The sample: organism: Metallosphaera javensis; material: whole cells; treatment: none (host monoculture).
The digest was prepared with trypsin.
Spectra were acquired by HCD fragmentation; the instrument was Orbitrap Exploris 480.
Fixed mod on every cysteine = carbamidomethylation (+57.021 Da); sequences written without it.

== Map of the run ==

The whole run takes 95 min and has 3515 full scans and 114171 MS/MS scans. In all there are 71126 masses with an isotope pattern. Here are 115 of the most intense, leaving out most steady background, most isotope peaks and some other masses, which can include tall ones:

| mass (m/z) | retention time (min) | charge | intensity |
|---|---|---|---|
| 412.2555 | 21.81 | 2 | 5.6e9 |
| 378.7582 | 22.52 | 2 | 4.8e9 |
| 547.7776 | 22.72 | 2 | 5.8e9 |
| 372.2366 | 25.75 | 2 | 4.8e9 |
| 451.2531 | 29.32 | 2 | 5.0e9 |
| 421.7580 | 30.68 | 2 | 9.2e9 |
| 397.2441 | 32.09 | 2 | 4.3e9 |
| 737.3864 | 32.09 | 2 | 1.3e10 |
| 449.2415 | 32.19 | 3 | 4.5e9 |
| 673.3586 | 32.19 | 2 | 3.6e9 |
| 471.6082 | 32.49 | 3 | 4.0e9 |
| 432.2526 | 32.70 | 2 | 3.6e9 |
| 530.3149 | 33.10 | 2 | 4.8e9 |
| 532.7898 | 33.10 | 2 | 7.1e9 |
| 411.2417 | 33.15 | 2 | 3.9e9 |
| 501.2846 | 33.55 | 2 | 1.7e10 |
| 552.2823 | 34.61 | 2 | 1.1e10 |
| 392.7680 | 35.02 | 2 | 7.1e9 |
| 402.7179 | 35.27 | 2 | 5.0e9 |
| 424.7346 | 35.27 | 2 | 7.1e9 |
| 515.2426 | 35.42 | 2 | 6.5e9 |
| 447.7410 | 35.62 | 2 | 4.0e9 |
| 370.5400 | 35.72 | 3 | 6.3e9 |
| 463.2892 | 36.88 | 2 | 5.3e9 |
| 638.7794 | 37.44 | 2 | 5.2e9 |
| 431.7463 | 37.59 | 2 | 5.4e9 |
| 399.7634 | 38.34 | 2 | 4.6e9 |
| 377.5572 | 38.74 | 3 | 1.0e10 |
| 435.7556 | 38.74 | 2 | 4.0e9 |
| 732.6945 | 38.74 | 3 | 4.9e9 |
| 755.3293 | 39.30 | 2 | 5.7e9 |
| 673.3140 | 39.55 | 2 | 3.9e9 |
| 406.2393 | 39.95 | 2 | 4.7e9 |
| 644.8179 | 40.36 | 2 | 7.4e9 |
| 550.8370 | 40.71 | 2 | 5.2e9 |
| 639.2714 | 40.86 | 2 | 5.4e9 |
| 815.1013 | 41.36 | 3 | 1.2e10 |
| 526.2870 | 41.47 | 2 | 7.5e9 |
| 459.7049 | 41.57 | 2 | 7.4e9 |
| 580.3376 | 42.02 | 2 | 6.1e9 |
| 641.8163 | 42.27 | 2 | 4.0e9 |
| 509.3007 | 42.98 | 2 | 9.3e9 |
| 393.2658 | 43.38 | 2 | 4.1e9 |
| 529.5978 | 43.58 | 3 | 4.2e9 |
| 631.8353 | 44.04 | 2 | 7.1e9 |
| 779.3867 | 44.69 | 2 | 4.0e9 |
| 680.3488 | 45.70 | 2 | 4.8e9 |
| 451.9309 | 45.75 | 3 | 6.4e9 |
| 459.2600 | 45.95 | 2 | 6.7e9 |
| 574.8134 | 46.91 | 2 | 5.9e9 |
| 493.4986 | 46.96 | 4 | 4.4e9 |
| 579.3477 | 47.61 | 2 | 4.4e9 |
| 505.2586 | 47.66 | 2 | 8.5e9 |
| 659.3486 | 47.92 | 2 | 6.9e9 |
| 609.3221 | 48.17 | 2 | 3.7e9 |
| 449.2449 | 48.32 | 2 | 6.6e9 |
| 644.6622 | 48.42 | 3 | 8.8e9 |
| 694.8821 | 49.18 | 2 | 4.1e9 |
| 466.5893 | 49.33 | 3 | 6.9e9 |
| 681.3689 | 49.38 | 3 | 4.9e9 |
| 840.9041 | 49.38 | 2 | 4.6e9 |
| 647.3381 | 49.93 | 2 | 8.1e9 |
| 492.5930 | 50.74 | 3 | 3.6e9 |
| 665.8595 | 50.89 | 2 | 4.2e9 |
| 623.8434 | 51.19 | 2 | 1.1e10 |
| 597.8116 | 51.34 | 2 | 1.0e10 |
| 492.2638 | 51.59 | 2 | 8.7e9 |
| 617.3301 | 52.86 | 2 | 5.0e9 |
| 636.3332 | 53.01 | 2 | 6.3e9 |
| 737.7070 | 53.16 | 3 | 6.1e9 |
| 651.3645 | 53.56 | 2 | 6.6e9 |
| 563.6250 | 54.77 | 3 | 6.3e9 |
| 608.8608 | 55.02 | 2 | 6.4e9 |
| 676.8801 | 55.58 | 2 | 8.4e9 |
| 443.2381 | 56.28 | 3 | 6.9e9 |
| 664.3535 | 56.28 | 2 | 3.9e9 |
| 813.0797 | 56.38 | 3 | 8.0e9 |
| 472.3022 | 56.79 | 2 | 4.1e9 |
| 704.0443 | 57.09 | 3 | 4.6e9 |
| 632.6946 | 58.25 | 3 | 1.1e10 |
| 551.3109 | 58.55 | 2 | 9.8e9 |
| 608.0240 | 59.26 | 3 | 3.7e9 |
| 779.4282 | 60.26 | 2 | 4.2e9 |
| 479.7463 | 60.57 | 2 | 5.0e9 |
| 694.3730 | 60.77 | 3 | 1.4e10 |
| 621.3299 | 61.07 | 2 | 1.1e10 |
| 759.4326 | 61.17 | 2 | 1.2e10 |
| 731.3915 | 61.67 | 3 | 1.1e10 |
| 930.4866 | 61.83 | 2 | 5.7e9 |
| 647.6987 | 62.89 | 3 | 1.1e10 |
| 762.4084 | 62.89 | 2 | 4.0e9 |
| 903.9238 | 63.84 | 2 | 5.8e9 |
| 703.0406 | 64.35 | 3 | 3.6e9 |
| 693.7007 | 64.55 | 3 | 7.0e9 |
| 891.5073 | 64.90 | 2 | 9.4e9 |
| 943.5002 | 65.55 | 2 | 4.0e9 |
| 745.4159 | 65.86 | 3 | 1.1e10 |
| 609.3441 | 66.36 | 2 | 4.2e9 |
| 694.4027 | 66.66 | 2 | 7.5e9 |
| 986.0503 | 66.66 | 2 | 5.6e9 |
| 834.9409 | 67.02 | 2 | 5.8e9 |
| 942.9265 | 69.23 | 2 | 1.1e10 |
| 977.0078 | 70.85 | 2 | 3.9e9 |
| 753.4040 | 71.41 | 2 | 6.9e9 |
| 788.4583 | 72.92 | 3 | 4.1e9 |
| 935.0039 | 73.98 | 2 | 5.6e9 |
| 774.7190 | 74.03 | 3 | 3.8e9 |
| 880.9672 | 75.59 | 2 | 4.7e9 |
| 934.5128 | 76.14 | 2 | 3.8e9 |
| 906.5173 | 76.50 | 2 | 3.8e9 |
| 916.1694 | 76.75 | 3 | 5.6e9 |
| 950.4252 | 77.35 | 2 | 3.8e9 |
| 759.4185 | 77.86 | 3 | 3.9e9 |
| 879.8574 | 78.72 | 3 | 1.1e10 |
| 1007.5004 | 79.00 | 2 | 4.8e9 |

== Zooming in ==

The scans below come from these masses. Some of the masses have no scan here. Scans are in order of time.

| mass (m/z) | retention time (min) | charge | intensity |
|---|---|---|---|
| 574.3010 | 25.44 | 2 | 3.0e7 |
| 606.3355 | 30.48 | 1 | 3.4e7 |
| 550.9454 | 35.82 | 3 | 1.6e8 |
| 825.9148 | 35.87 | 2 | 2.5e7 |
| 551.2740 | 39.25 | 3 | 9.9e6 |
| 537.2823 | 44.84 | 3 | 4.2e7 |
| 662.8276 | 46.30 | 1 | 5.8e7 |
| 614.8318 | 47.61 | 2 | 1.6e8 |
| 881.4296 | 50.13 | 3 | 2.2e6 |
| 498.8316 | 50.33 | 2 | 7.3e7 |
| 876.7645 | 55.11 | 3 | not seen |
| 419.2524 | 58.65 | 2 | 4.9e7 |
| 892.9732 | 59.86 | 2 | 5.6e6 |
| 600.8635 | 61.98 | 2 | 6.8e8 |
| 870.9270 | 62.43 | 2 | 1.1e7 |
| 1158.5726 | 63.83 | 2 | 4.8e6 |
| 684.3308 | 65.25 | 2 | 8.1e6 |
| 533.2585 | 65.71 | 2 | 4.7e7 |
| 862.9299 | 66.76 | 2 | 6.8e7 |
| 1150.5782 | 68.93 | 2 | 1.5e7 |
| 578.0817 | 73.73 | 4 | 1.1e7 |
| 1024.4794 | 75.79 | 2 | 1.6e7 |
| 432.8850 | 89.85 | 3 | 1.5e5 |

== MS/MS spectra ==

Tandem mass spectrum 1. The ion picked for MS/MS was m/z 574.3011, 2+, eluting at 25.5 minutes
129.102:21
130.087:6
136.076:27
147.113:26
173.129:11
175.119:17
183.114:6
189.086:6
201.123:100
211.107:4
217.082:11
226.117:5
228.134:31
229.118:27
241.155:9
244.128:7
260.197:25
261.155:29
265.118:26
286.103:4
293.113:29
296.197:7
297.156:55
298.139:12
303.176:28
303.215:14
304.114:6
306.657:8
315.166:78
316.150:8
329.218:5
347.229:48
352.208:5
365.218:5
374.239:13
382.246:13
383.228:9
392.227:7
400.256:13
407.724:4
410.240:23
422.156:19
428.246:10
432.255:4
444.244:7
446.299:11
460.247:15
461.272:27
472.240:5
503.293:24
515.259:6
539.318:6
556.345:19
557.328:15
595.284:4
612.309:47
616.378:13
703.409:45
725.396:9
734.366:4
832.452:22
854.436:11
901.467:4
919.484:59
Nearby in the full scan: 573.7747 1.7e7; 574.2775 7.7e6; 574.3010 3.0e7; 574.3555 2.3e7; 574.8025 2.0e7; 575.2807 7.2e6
Possible sequences: {"DLSESIAEKR": "almost certain"}
Peak labels: y1 at 175.12; a2 at 201.12; b2-H2O at 211.11; b2 at 229.12; internal SES-H2O at 286.10; b3-H2O at 298.14; y2 at 303.22; internal SES at 304.11; b3 at 316.15; y6 2+ at 352.21; y7-H2O 2+ at 407.72; y3 at 432.26; y8 2+ at 460.25; y4 at 503.29; y5 at 616.38; y6 at 703.41; y7 at 832.45; y8-H2O at 901.47; y8 at 919.48

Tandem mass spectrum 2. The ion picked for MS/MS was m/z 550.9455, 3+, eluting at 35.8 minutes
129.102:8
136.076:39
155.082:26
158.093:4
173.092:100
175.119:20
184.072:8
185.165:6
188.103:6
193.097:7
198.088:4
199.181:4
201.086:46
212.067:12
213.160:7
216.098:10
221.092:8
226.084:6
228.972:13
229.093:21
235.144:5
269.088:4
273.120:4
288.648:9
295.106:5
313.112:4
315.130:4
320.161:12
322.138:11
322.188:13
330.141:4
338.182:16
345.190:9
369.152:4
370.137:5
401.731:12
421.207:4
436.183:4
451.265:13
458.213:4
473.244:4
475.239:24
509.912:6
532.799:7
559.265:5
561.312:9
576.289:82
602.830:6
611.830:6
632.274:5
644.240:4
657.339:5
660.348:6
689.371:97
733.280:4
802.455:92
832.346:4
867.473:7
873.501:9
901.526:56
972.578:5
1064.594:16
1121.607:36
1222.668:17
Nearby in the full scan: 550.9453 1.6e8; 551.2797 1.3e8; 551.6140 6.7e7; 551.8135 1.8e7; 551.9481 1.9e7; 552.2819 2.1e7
Possible sequences: {"AENNTGYVIITHYR": "almost certain"}
Peak labels: immonium Y at 136.08; y1-NH3 at 158.09; a2 at 173.09; y1 at 175.12; internal VI-CO at 185.17; internal NT-CO at 188.10; internal GY-CO at 193.10; internal NT-H2O at 198.09; b2 at 201.09; internal VI at 213.16; internal NT at 216.10; internal GY at 221.09; internal NN at 229.09; internal NTG at 273.12; y4 2+ at 288.65; b3 at 315.13; internal GYV at 320.16; internal TGY at 322.14; internal NNT at 330.14; y2 at 338.18; y5 2+ at 345.19; y6 2+ at 401.73; internal TGYV at 421.21; internal NTGY at 436.18; y7 2+ at 451.27; y3-NH3 at 458.21; y3 at 475.24; y8 2+ at 532.80; y4-NH3 at 559.27; y9 2+ at 561.31; y4 at 576.29; y10-H2O 2+ at 602.83; y10 2+ at 611.83; y11-NH3 2+ at 660.35; y5 at 689.37; b7-NH3 at 733.28; y6 at 802.46; b8-NH3 at 832.35; y7 at 901.53; y8 at 1064.59; y9 at 1121.61; y10 at 1222.67

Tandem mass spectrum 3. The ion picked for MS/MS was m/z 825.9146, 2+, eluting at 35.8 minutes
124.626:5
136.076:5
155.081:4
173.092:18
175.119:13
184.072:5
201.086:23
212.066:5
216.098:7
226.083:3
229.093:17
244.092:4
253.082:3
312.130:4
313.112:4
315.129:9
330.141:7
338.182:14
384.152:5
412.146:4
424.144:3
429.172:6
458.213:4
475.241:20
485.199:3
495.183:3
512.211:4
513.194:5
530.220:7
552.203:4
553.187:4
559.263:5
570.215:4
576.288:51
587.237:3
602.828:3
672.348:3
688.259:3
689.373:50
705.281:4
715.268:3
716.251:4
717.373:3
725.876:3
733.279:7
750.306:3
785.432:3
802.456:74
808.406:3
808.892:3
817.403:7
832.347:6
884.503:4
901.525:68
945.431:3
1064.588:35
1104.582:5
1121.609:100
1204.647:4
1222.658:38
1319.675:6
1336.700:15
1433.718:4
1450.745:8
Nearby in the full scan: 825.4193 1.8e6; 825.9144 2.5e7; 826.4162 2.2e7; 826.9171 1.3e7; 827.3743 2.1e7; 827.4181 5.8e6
Same neutral mass as scan 2, at another charge and at about the same time. Shared peaks include that scan's y3, y4, y5, y6, y7, y8, y9 and y10.
Possible sequences: {"AENNTGYVIITHYR": "almost certain"}
Peak labels: immonium Y at 136.08; a2 at 173.09; y1 at 175.12; b2 at 201.09; internal NT at 216.10; internal EN-H2O at 226.08; internal NN at 229.09; internal EN at 244.09; internal NNT-H2O at 312.13; b3 at 315.13; internal NNT at 330.14; y2 at 338.18; b4-NH3 at 412.15; b4 at 429.17; y3-NH3 at 458.21; y3 at 475.24; b5-H2O at 512.21; b5-NH3 at 513.19; b5 at 530.22; y4-NH3 at 559.26; b6-NH3 at 570.22; y4 at 576.29; b6 at 587.24; y10-H2O 2+ at 602.83; y5-NH3 at 672.35; y5 at 689.37; y12 2+ at 725.88; b7-NH3 at 733.28; b7 at 750.31; y6-NH3 at 785.43; y6 at 802.46; parent-NH3 2+ at 817.40; b8-NH3 at 832.35; y7-NH3 at 884.50; y7 at 901.53; b9-NH3 at 945.43; y8 at 1064.59; y9-NH3 at 1104.58; y9 at 1121.61; y10-H2O at 1204.65; y10 at 1222.66; y11-NH3 at 1319.68; y11 at 1336.70; y12-NH3 at 1433.72; y12 at 1450.75

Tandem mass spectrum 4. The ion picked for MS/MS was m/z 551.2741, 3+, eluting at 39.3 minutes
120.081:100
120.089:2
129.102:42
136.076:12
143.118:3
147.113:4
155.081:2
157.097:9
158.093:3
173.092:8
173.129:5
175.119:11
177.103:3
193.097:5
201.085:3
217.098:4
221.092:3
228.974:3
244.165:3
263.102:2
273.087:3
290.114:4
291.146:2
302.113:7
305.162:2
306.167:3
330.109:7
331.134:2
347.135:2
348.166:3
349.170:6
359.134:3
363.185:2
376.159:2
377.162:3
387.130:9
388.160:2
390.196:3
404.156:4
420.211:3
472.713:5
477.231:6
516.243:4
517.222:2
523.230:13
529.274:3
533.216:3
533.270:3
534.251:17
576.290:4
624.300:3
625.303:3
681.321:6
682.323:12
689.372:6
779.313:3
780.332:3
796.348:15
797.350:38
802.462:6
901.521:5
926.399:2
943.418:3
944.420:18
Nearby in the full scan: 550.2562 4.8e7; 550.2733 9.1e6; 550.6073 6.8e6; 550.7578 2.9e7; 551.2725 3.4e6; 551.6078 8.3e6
Possible sequences: {"AEN(+0.98)NTGYVIITHYR": "less likely", "AENN(+0.98)TGYVIITHYR": "less likely"}
Peak labels for the first candidate: immonium Y at 136.08; y1-NH3 at 158.09; a2 at 173.09; y1 at 175.12; b2 at 201.09; y4 at 576.29; y5 at 689.37; y6 at 802.46; y7 at 901.52

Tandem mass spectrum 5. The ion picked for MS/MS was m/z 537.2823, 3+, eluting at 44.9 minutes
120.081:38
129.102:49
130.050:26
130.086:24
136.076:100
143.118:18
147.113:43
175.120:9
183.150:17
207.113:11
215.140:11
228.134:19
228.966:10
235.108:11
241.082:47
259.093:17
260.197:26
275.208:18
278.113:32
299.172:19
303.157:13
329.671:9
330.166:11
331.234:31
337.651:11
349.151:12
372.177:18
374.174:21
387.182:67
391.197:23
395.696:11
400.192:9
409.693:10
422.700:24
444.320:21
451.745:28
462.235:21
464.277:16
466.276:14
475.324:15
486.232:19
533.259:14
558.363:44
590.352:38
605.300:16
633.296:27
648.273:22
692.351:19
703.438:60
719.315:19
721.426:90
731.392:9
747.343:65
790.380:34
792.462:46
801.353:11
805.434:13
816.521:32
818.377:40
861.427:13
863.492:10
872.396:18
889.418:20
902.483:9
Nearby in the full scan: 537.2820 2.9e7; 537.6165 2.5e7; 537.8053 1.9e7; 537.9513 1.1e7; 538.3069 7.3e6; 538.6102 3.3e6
Possible sequences: {"VDRDFNAAYNLALK": "almost certain"}
Peak labels: immonium F at 120.08; y1-H2O at 129.10; y1-NH3 at 130.09; immonium Y at 136.08; y1 at 147.11; internal NL at 228.13; b4-NH3 2+ at 235.11; y2 at 260.20; internal YN at 278.11; internal NLA at 299.17; y3 at 331.23; internal AYN at 349.15; b6 2+ at 374.17; internal YNL at 391.20; b7 2+ at 409.69; y4 at 444.32; internal AYNL at 462.24; b4 at 486.23; y5 at 558.36; b5 at 633.30; y6 at 721.43; b6 at 747.34; a7 at 790.38; y7 at 792.46; b7-NH3 at 801.35; b7 at 818.38; a8 at 861.43; y8 at 863.49; b8-NH3 at 872.40; b8 at 889.42

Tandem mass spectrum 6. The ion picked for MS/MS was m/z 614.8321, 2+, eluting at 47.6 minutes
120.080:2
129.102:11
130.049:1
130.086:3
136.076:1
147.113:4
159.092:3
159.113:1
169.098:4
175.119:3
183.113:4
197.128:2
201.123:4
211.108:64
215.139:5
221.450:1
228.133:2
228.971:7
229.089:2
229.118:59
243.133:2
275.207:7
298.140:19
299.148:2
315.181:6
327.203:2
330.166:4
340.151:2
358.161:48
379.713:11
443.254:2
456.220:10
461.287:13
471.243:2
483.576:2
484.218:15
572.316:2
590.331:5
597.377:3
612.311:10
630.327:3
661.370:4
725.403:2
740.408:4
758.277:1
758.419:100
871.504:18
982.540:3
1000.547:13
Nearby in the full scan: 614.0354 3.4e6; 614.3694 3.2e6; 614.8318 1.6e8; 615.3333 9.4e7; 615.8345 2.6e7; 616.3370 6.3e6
Possible sequences: {"(+42.01)-SVEIPAEWKK": "almost certain"}
Peak labels: y1-H2O at 129.10; b1 at 130.05; y1-NH3 at 130.09; y1 at 147.11; immonium W at 159.09; internal PA at 169.10; a2 at 201.12; b2-H2O at 211.11; internal EI-CO at 215.14; b2 at 229.12; internal EI at 243.13; y2 at 275.21; internal PAE at 298.14; internal WK at 315.18; a3 at 330.17; b3-H2O at 340.15; b3 at 358.16; y6 2+ at 379.71; y3 at 461.29; b4 at 471.24; internal PAEW at 484.22; y4-H2O at 572.32; y4 at 590.33; internal PAEWK at 612.31; y5 at 661.37; y6-H2O at 740.41; y6 at 758.42; y7 at 871.50; y8-H2O at 982.54; y8 at 1000.55

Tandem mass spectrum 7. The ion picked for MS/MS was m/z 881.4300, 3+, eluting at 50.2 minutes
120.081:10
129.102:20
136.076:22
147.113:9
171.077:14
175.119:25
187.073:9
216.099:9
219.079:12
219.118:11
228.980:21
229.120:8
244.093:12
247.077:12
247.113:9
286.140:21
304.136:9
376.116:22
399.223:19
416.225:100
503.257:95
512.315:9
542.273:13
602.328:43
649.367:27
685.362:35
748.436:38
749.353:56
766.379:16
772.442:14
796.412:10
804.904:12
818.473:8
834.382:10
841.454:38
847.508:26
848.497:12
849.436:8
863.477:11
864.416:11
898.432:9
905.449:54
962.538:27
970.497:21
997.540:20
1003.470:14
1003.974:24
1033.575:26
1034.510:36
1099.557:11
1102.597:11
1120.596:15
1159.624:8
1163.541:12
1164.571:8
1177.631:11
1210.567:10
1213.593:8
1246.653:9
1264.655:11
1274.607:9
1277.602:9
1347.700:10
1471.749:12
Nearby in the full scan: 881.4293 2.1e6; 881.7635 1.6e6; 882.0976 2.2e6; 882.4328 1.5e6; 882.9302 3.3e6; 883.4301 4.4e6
Possible sequences: {"ADVLIHVVDASGSTNEEGVM(+15.99)VSPGSR": "almost certain"}
Peak labels: y1 at 175.12; b2 at 187.07; internal TN at 216.10; internal VM(+15.99)-CO at 219.12; internal NE at 244.09; internal VM(+15.99) at 247.11; b3 at 286.14; internal GVM(+15.99) at 304.14; b4 at 399.22; y4 at 416.23; y5 at 503.26; b5 at 512.32; y6 at 602.33; b6 at 649.37; y7-CH4SO at 685.36; b7 at 748.44; y7 at 749.35; b16 2+ at 804.90; y9-CH4SO at 841.45; b8 at 847.51; y9 at 905.45; b9 at 962.54; y10-CH4SO at 970.50; b10 at 1033.58; y10 at 1034.51; b11-H2O at 1102.60; b11 at 1120.60; b12-H2O at 1159.62; y11 at 1163.54; b12 at 1177.63; b13-H2O at 1246.65; b13 at 1264.66; y12 at 1277.60; b14-H2O at 1347.70

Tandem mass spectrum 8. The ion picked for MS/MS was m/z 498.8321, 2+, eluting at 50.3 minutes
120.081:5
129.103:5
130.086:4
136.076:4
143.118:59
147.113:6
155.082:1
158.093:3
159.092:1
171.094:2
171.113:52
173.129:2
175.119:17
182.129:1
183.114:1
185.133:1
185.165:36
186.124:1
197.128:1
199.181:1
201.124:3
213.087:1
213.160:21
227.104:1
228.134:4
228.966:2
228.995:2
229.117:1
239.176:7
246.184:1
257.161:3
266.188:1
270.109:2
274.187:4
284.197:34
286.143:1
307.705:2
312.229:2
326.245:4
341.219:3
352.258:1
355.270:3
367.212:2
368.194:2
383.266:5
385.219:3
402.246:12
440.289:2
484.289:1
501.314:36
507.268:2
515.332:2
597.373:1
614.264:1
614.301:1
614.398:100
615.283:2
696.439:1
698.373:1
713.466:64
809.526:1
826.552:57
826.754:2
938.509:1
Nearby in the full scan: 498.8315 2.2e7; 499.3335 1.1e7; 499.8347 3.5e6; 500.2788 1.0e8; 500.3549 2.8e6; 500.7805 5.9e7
Possible sequences: {"AVLVLVQVR": "almost certain"}
Peak labels: a2 at 143.12; y1-NH3 at 158.09; b2 at 171.11; y1 at 175.12; internal VL-CO at 185.17; internal VL at 213.16; internal VQ at 228.13; y2-NH3 at 257.16; b3-H2O at 266.19; y2 at 274.19; b3 at 284.20; y5 2+ at 307.71; internal VLV at 312.23; internal LVL at 326.25; internal LVQ at 341.22; a4 at 355.27; b4 at 383.27; y3-NH3 at 385.22; y3 at 402.25; internal VLVQ at 440.29; y4-NH3 at 484.29; y4 at 501.31; y5-NH3 at 597.37; y5 at 614.40; y6-NH3 at 696.44; y6 at 713.47; y7-NH3 at 809.53; y7 at 826.55

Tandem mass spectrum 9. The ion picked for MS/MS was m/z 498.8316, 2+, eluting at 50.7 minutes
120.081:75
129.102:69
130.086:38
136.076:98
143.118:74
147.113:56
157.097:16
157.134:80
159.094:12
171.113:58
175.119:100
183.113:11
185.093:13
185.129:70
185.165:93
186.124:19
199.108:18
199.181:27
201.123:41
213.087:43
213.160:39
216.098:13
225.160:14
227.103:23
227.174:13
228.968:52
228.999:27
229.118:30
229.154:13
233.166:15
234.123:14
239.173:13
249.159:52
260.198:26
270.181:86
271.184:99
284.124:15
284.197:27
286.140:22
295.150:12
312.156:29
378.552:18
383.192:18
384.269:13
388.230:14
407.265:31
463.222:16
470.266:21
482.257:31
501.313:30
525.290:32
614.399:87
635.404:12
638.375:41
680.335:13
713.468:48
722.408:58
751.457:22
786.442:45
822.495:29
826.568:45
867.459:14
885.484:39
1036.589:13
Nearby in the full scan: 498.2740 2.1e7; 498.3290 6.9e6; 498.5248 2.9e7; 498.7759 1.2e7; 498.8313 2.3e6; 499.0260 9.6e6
Same precursor as scan 8 and at about the same time. The peaks in common include scan 8's b2, b3, y1, y4, y5 and y6.
Possible sequences: {"AVLVLVQVR": "almost certain"}
Peak labels: a2 at 143.12; b2 at 171.11; y1 at 175.12; b3 at 284.20; y4 at 501.31; y5 at 614.40; y6 at 713.47

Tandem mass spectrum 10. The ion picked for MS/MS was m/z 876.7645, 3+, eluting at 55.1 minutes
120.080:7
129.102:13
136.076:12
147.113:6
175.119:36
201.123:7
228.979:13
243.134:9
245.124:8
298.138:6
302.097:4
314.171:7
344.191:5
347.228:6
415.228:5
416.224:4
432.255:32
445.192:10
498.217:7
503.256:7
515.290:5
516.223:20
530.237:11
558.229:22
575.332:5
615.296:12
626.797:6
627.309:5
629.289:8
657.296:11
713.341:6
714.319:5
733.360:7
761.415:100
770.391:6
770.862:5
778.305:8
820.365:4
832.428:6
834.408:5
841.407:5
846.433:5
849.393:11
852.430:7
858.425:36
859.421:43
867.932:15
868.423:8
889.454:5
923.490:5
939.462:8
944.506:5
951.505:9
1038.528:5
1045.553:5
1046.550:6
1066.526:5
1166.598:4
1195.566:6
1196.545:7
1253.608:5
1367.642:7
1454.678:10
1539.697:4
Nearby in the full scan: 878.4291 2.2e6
Possible sequences: {"ADVLIHVVDASGSTNEEGVMVSPGSR with an M+2 precursor": "about even"}
Peak labels: y1 at 175.12; y2-NH3 at 245.12; y4 at 416.22; y5 at 503.26; y7 at 733.36; y8 at 832.43; y9 at 889.45; b9-H2O at 944.51

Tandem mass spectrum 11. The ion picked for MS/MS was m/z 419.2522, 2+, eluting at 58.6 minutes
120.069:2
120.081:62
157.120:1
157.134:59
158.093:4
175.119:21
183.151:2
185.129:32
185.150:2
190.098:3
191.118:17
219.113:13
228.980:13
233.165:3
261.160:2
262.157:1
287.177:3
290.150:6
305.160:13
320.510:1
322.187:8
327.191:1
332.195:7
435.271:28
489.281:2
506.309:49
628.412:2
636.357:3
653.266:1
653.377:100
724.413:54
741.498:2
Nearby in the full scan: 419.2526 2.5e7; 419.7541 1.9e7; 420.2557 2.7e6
Possible sequences: {"LAFALFR": "highly likely"}
Peak labels: immonium F at 120.08; a2 at 157.13; y1-NH3 at 158.09; y1 at 175.12; b2 at 185.13; internal AF-CO at 191.12; internal AF at 219.11; internal LF-CO at 233.17; internal LF at 261.16; internal AFA at 290.15; y2-NH3 at 305.16; y2 at 322.19; y5 2+ at 327.19; b3 at 332.20; y3 at 435.27; y4-NH3 at 489.28; y4 at 506.31; y5 at 653.38; y6 at 724.41

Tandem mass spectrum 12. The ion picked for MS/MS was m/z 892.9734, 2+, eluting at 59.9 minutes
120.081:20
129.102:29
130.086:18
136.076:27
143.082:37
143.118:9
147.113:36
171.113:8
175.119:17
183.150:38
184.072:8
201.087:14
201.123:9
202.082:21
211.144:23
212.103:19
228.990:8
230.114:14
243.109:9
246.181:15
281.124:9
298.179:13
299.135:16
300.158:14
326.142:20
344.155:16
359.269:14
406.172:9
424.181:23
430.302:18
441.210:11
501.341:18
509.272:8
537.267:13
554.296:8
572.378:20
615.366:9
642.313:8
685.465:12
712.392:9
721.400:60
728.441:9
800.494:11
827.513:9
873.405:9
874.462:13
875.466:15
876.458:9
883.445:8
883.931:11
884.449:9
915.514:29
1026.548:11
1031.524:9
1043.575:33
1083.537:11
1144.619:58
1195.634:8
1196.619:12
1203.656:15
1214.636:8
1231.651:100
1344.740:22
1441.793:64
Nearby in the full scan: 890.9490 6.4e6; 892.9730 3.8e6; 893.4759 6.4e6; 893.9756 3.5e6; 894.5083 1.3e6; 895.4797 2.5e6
Possible sequences: {"AASNPLSTQDDIAAALVK": "almost certain"}
Peak labels: y1-H2O at 129.10; y1-NH3 at 130.09; b2 at 143.08; y1 at 147.11; internal PL-CO at 183.15; internal SN-H2O at 184.07; internal LS at 201.12; internal SN at 202.08; internal PL at 211.14; b3-H2O at 212.10; b3 at 230.11; y2 at 246.18; internal SNP-H2O at 281.12; internal PLS at 298.18; internal SNP at 299.14; internal DIA at 300.16; b4-H2O at 326.14; b4 at 344.16; y3 at 359.27; b5-NH3 at 424.18; y4 at 430.30; b5 at 441.21; y5 at 501.34; b6-NH3 at 537.27; b6 at 554.30; y6 at 572.38; internal PLSTQD at 642.31; y7 at 685.47; y14-H2O 2+ at 712.39; y14 2+ at 721.40; y8 at 800.49; y9 at 915.51; y10-NH3 at 1026.55; y10 at 1043.58; y11 at 1144.62; y12-NH3 at 1214.64; y12 at 1231.65; y13 at 1344.74; y14 at 1441.79

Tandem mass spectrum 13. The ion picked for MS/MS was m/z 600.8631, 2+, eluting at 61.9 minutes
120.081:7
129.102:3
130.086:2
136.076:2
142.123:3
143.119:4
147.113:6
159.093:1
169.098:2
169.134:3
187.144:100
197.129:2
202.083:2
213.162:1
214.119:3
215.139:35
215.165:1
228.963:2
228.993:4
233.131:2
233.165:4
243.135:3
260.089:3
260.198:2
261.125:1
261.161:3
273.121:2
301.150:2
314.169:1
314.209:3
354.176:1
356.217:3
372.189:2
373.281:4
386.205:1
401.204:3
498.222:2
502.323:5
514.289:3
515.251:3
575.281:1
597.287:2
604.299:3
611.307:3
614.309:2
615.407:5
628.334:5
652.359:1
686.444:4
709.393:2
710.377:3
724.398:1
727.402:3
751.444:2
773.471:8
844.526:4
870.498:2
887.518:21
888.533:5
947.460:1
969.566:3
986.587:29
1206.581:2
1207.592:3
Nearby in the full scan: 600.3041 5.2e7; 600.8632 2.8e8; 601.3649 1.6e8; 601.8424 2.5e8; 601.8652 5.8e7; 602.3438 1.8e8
Possible sequences: {"TIVNSALELIK": "almost certain"}
Peak labels: y1-H2O at 129.10; y1-NH3 at 130.09; y1 at 147.11; a2 at 187.14; b2-H2O at 197.13; internal NS at 202.08; internal IV at 213.16; internal VN at 214.12; b2 at 215.14; internal LE at 243.14; y2 at 260.20; internal NSA at 273.12; internal VNS at 301.15; internal ALE at 314.17; b3 at 314.21; internal LEL at 356.22; internal VNSA at 372.19; y3 at 373.28; internal NSAL at 386.21; internal SALE at 401.20; y4 at 502.32; y5 at 615.41; y6 at 686.44; y7 at 773.47; y8-NH3 at 870.50; y8 at 887.52; y9-NH3 at 969.57; y9 at 986.59

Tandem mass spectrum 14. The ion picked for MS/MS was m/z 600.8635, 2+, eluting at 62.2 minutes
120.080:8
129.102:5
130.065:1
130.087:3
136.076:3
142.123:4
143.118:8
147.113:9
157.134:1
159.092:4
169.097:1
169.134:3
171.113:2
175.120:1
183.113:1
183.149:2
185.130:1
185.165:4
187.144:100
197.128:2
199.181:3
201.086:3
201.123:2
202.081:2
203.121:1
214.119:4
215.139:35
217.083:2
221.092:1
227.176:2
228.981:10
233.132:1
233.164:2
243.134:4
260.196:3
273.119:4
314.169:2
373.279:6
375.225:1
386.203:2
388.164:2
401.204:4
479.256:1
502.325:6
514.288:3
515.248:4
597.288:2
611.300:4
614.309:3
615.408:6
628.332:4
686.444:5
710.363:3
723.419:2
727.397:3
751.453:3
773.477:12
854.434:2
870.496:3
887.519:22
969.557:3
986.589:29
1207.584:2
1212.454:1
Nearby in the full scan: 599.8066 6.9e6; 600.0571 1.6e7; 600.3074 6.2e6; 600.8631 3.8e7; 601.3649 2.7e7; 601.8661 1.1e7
Same precursor as scan 13 and at about the same time. The peaks in common include that scan's y2, y3, y4, y5, y6, y7, y8 and y9.
Possible sequences: {"TIVNSALELIK": "almost certain"}
Peak labels: y1-H2O at 129.10; y1-NH3 at 130.09; y1 at 147.11; internal AL-CO at 157.13; internal AL at 185.13; a2 at 187.14; b2-H2O at 197.13; internal LI-CO at 199.18; internal NS at 202.08; internal VN at 214.12; b2 at 215.14; internal LI at 227.18; internal LE at 243.13; y2 at 260.20; internal NSA at 273.12; internal ALE at 314.17; y3 at 373.28; internal NSAL at 386.20; internal SALE at 401.20; y4 at 502.33; y5 at 615.41; y6 at 686.44; y7 at 773.48; y8-NH3 at 870.50; y8 at 887.52; y9-NH3 at 969.56; y9 at 986.59

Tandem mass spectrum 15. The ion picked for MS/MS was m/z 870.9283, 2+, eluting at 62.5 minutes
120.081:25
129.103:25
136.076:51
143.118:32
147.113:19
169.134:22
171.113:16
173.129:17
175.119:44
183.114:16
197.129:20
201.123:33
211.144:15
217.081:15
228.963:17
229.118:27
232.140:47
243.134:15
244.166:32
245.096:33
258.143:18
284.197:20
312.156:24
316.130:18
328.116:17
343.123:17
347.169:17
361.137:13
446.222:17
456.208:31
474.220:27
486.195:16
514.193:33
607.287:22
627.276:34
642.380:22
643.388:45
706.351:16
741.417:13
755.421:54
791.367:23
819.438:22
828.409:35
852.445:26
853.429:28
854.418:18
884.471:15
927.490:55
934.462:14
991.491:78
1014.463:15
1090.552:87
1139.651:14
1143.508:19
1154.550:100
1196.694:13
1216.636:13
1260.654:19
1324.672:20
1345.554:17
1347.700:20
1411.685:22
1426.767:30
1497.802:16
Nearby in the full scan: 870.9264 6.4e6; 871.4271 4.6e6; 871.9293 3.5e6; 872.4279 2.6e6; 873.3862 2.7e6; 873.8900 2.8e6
Possible sequences: {"ISESGIYGDLVM(+15.99)IDGR": "almost certain"}
Peak labels: immonium Y at 136.08; a2 at 173.13; y1 at 175.12; b2-H2O at 183.11; b2 at 201.12; y2 at 232.14; internal SGI at 258.14; b3-H2O at 312.16; y3 at 347.17; internal SESG at 361.14; a5 at 446.22; b5-H2O at 456.21; b5 at 474.22; y5 at 607.29; y6 at 706.35; y7 at 819.44; y9-CH4SO at 927.49; y8 at 934.46; y9 at 991.49; y10-CH4SO at 1090.55; y10 at 1154.55; y12-CH4SO at 1260.65; y13 at 1411.69

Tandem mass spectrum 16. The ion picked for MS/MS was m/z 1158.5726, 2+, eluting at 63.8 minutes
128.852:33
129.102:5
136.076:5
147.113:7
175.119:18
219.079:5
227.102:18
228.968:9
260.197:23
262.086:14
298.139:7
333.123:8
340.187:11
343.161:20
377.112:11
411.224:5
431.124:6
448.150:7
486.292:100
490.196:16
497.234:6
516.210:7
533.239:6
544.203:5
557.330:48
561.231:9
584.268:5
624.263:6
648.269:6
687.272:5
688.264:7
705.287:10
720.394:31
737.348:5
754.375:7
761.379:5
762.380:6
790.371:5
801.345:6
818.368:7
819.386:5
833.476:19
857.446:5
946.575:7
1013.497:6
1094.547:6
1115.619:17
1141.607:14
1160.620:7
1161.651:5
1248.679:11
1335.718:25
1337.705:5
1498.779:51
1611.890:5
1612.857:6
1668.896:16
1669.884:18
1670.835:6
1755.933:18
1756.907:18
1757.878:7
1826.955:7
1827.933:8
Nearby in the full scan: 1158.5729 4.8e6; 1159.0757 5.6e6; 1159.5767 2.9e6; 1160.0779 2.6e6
Possible sequences: {"LDNM(+15.99)ASGIYSSNTLLYAPEIK": "almost certain"}
Peak labels: y1-H2O at 129.10; immonium Y at 136.08; y1 at 147.11; internal M(+15.99)A at 219.08; internal PE at 227.10; y2 at 260.20; internal NM(+15.99) at 262.09; internal APE at 298.14; internal NM(+15.99)A at 333.12; internal PEI at 340.19; b3 at 343.16; internal DNM(+15.99) at 377.11; internal APEI at 411.22; internal DNM(+15.99)A at 448.15; y4 at 486.29; b4 at 490.20; b5-CH4SO at 497.23; a5 at 533.24; b5-NH3 at 544.20; y5 at 557.33; b5 at 561.23; b6-CH4SO at 584.27; b6 at 648.27; b7-H2O at 687.27; b7-NH3 at 688.26; b7 at 705.29; y6 at 720.39; b8-CH4SO at 754.38; a8 at 790.37; b8-NH3 at 801.35; b8 at 818.37; y7 at 833.48; y10 at 1161.65; y11 at 1248.68; y12 at 1335.72; y13 at 1498.78; y15 at 1668.90; y16 at 1755.93; y17 at 1826.96

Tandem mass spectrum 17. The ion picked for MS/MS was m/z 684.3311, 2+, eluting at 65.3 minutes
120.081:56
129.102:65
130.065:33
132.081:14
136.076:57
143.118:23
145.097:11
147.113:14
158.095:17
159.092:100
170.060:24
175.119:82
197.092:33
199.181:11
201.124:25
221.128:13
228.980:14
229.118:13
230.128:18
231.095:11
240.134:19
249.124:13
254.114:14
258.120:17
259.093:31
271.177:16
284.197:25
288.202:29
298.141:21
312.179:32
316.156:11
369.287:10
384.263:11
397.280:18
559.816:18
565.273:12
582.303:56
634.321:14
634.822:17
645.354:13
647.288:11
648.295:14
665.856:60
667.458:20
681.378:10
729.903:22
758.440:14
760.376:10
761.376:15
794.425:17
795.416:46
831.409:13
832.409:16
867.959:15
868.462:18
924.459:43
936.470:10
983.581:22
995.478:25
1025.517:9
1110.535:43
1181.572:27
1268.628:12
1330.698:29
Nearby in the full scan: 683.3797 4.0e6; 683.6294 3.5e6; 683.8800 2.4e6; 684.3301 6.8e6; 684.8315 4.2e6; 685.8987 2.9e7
Possible sequences: no confident match

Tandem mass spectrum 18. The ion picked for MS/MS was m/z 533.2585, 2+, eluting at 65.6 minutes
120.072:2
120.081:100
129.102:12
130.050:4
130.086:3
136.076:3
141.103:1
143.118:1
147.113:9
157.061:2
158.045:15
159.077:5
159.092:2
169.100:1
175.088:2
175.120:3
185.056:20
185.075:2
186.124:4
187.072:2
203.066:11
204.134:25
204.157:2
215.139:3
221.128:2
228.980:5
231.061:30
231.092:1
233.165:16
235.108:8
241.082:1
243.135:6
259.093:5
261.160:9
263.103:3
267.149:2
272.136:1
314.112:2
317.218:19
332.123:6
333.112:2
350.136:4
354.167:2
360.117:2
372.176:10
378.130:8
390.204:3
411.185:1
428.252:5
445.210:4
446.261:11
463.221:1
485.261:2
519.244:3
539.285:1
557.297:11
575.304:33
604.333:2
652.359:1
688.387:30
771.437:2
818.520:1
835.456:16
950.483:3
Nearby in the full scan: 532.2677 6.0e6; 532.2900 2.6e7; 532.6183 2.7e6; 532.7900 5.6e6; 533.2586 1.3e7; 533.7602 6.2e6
Possible sequences: not identified

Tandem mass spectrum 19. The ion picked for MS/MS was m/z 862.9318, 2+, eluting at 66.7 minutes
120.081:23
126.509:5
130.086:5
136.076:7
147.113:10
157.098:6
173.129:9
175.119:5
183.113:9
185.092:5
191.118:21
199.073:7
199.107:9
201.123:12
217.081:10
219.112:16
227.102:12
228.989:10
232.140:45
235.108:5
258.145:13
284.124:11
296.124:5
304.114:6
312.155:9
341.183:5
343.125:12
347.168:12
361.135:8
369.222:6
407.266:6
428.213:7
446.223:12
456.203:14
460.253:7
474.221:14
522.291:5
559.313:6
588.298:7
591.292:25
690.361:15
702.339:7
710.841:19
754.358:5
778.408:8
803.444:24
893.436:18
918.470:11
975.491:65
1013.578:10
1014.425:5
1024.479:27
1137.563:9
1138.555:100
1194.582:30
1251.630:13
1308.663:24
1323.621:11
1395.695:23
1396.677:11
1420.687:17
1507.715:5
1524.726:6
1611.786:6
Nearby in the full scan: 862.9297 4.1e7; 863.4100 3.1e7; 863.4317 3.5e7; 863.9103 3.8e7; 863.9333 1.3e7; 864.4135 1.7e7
Against scan 15, the neutral mass is about 15.99 Da lighter. Shared peaks include scan 15's b2, b5, y1, y2 and y3. Shifted by that mass: scan 15's y5 to 591.29, y6 to 690.36, y7 to 803.44, y8 to 918.47, y9 to 975.49.
Possible sequences: {"ISESGIYGDLVMIDGR": "almost certain"}
Peak labels: immonium Y at 136.08; a2 at 173.13; y1 at 175.12; b2-H2O at 183.11; internal SE-H2O at 199.07; b2 at 201.12; internal SE at 217.08; y2 at 232.14; internal SGI at 258.15; internal SES at 304.11; b3-H2O at 312.16; y3 at 347.17; internal SESG at 361.14; a5 at 446.22; y4 at 460.25; b5 at 474.22; y5 at 591.29; y6 at 690.36; y14-NH3 2+ at 754.36; y7 at 803.44; y8 at 918.47; y9 at 975.49; y10 at 1138.56; y11 at 1251.63; y12 at 1308.66; y13 at 1395.70; y14-NH3 at 1507.72; y14 at 1524.73; y15 at 1611.79
Further peaks fit a co-eluting peptide: AFSPEGLMDQQDFLK/2 at m/z 863.41, with y1 at 147.11; b2 at 219.11; y3 at 407.27; y4 at 522.29; y6 at 778.41; y7 at 893.44; y8 at 1024.48; y9 at 1137.56; y10 at 1194.58; y11 at 1323.62; y12 at 1420.69

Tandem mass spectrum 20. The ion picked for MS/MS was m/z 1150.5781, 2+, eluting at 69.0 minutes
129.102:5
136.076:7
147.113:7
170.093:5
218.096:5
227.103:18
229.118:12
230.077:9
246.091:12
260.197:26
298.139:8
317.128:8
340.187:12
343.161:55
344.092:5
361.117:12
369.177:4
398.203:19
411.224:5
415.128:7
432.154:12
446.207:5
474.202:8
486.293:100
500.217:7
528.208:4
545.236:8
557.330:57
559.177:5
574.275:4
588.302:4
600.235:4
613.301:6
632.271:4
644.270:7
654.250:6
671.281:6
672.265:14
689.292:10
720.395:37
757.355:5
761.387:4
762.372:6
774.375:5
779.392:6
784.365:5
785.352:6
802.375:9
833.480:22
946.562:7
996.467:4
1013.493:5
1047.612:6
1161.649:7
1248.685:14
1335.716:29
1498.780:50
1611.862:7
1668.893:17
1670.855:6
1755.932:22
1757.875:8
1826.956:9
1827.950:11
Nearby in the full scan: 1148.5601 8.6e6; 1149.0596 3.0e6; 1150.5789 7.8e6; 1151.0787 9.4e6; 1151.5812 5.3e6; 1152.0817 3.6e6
Compared with scan 16, the neutral mass is about 15.99 Da lighter. The peaks in common include that scan's y7, y10, y11, y12, y13, y15, y16 and y17. Moved by the same mass: scan 16's b4 to 474.20, b5 to 545.24, b6 to 632.27, b7 to 689.29, b8 to 802.38.
Possible sequences: {"LDNMASGIYSSNTLLYAPEIK": "almost certain"}
Peak labels: y1-H2O at 129.10; immonium Y at 136.08; y1 at 147.11; internal NM-CO at 218.10; internal PE at 227.10; b2 at 229.12; internal DN at 230.08; internal NM at 246.09; y2 at 260.20; internal APE at 298.14; internal NMA at 317.13; internal PEI at 340.19; b3 at 343.16; internal DNM at 361.12; internal APEI at 411.22; internal DNMA at 432.15; a4 at 446.21; b4 at 474.20; y4 at 486.29; b5-NH3 at 528.21; b5 at 545.24; y5 at 557.33; b6 at 632.27; b7-H2O at 671.28; b7-NH3 at 672.27; b7 at 689.29; y6 at 720.40; b8-H2O at 784.37; b8-NH3 at 785.35; b8 at 802.38; y7 at 833.48; y8 at 946.56; y9 at 1047.61; y10 at 1161.65; y11 at 1248.69; y12 at 1335.72; y13 at 1498.78; y14 at 1611.86; y15 at 1668.89; y16 at 1755.93; y17 at 1826.96; y17 iso1 at 1827.95

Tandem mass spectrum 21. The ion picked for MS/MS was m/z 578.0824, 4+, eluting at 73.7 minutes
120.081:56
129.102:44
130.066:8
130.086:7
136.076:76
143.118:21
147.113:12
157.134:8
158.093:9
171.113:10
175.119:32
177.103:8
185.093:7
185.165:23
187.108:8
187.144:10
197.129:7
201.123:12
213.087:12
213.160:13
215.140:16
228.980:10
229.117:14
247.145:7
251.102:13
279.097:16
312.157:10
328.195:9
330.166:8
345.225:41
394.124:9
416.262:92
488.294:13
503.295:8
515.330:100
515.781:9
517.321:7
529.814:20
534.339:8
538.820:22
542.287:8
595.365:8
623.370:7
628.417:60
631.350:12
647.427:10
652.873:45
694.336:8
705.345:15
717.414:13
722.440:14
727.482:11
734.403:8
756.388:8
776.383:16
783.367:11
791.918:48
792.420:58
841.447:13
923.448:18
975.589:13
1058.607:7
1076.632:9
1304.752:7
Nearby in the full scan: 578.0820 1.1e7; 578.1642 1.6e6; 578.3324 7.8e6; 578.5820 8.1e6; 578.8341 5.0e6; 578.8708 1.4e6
Possible sequences: {"KLLMHVGPVTIDYDVLVAGLR": "almost certain"}
Peak labels: immonium Y at 136.08; internal VA-CO at 143.12; y1-NH3 at 158.09; internal VA at 171.11; y1 at 175.12; internal VL-CO at 185.17; internal TI-CO at 187.14; internal PV at 197.13; internal VT at 201.12; internal VL at 213.16; internal TI at 215.14; internal ID at 229.12; internal DY-CO at 251.10; internal DY at 279.10; internal TID-H2O at 312.16; y3-NH3 at 328.20; internal TID at 330.17; y3 at 345.23; internal DYD at 394.12; y4 at 416.26; b9 2+ at 488.29; y9 2+ at 503.30; y5 at 515.33; b10-H2O 2+ at 529.81; b10 2+ at 538.82; b11 2+ at 595.37; b5 at 623.37; y6 at 628.42; b12 2+ at 652.87; y13 2+ at 717.41; b6 at 722.44; y7 at 727.48; b13 2+ at 734.40; b14 2+ at 791.92; b14 2+ iso1 at 792.42; b15 2+ at 841.45; b9 at 975.59; b10-H2O at 1058.61; b10 at 1076.63; b12 at 1304.75

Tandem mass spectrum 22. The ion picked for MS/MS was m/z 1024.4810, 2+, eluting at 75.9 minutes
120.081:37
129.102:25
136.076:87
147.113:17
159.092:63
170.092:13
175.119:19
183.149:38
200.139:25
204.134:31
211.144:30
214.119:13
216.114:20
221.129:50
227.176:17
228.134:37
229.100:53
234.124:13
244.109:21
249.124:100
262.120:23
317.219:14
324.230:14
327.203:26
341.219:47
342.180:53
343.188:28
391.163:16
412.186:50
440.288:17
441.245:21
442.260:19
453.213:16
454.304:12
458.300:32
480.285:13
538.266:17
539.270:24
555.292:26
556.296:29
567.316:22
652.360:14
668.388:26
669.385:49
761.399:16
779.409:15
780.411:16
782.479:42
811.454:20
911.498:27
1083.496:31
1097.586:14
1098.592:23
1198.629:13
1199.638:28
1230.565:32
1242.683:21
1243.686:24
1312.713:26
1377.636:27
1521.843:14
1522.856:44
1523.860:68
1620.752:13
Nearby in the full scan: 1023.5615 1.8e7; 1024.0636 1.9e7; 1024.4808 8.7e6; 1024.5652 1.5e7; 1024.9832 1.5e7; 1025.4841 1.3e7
Possible sequences: {"LAGWGWFFGDEGSASYIGK": "almost certain"}
Peak labels: immonium F at 120.08; y1-H2O at 129.10; immonium Y at 136.08; y1 at 147.11; immonium W at 159.09; y2 at 204.13; y3 at 317.22; y4 at 480.29; y5 at 567.32; y11 at 1083.50; y12 at 1230.57; y13 at 1377.64; y15 at 1620.75

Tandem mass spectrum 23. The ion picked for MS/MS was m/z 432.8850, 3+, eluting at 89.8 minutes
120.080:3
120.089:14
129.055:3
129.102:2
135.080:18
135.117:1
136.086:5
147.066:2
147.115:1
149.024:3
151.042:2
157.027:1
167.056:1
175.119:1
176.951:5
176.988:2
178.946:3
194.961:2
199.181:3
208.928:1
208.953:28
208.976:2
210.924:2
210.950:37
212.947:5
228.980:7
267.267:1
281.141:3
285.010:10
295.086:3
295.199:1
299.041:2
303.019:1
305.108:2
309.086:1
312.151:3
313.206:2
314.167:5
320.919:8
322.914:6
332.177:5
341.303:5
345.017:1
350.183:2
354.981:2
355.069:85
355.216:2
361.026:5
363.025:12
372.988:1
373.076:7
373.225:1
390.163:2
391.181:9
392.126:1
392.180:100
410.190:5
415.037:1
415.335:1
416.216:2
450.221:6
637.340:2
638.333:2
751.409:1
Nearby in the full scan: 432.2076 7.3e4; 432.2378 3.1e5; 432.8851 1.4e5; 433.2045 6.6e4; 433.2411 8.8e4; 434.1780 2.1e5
Possible sequences: unassigned

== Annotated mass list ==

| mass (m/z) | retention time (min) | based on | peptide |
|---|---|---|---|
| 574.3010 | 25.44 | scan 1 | DLSESIAEKR |
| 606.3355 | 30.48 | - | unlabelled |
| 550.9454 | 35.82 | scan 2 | AENNTGYVIITHYR |
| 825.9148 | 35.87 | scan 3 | AENNTGYVIITHYR |
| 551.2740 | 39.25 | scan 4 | AEN(+0.98)NTGYVIITHYR (only a guess) |
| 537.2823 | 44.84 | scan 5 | VDRDFNAAYNLALK |
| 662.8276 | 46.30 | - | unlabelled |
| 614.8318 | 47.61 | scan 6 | (+42.01)-SVEIPAEWKK |
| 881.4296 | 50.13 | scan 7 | ADVLIHVVDASGSTNEEGVM(+15.99)VSPGSR |
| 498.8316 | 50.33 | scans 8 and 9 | AVLVLVQVR |
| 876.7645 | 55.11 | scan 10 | ADVLIHVVDASGSTNEEGVMVSPGSR with an M+2 precursor (uncertain) |
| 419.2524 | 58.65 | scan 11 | LAFALFR |
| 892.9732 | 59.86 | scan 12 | AASNPLSTQDDIAAALVK |
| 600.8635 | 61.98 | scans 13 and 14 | TIVNSALELIK |
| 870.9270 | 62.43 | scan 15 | ISESGIYGDLVM(+15.99)IDGR |
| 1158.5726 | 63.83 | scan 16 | LDNM(+15.99)ASGIYSSNTLLYAPEIK |
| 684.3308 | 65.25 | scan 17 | unlabelled |
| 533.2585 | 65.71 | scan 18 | unlabelled |
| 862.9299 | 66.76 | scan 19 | ISESGIYGDLVMIDGR |
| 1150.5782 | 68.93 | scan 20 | LDNMASGIYSSNTLLYAPEIK |
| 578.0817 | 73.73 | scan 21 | KLLMHVGPVTIDYDVLVAGLR |
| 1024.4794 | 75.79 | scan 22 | LAGWGWFFGDEGSASYIGK |
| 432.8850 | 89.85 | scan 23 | unlabelled |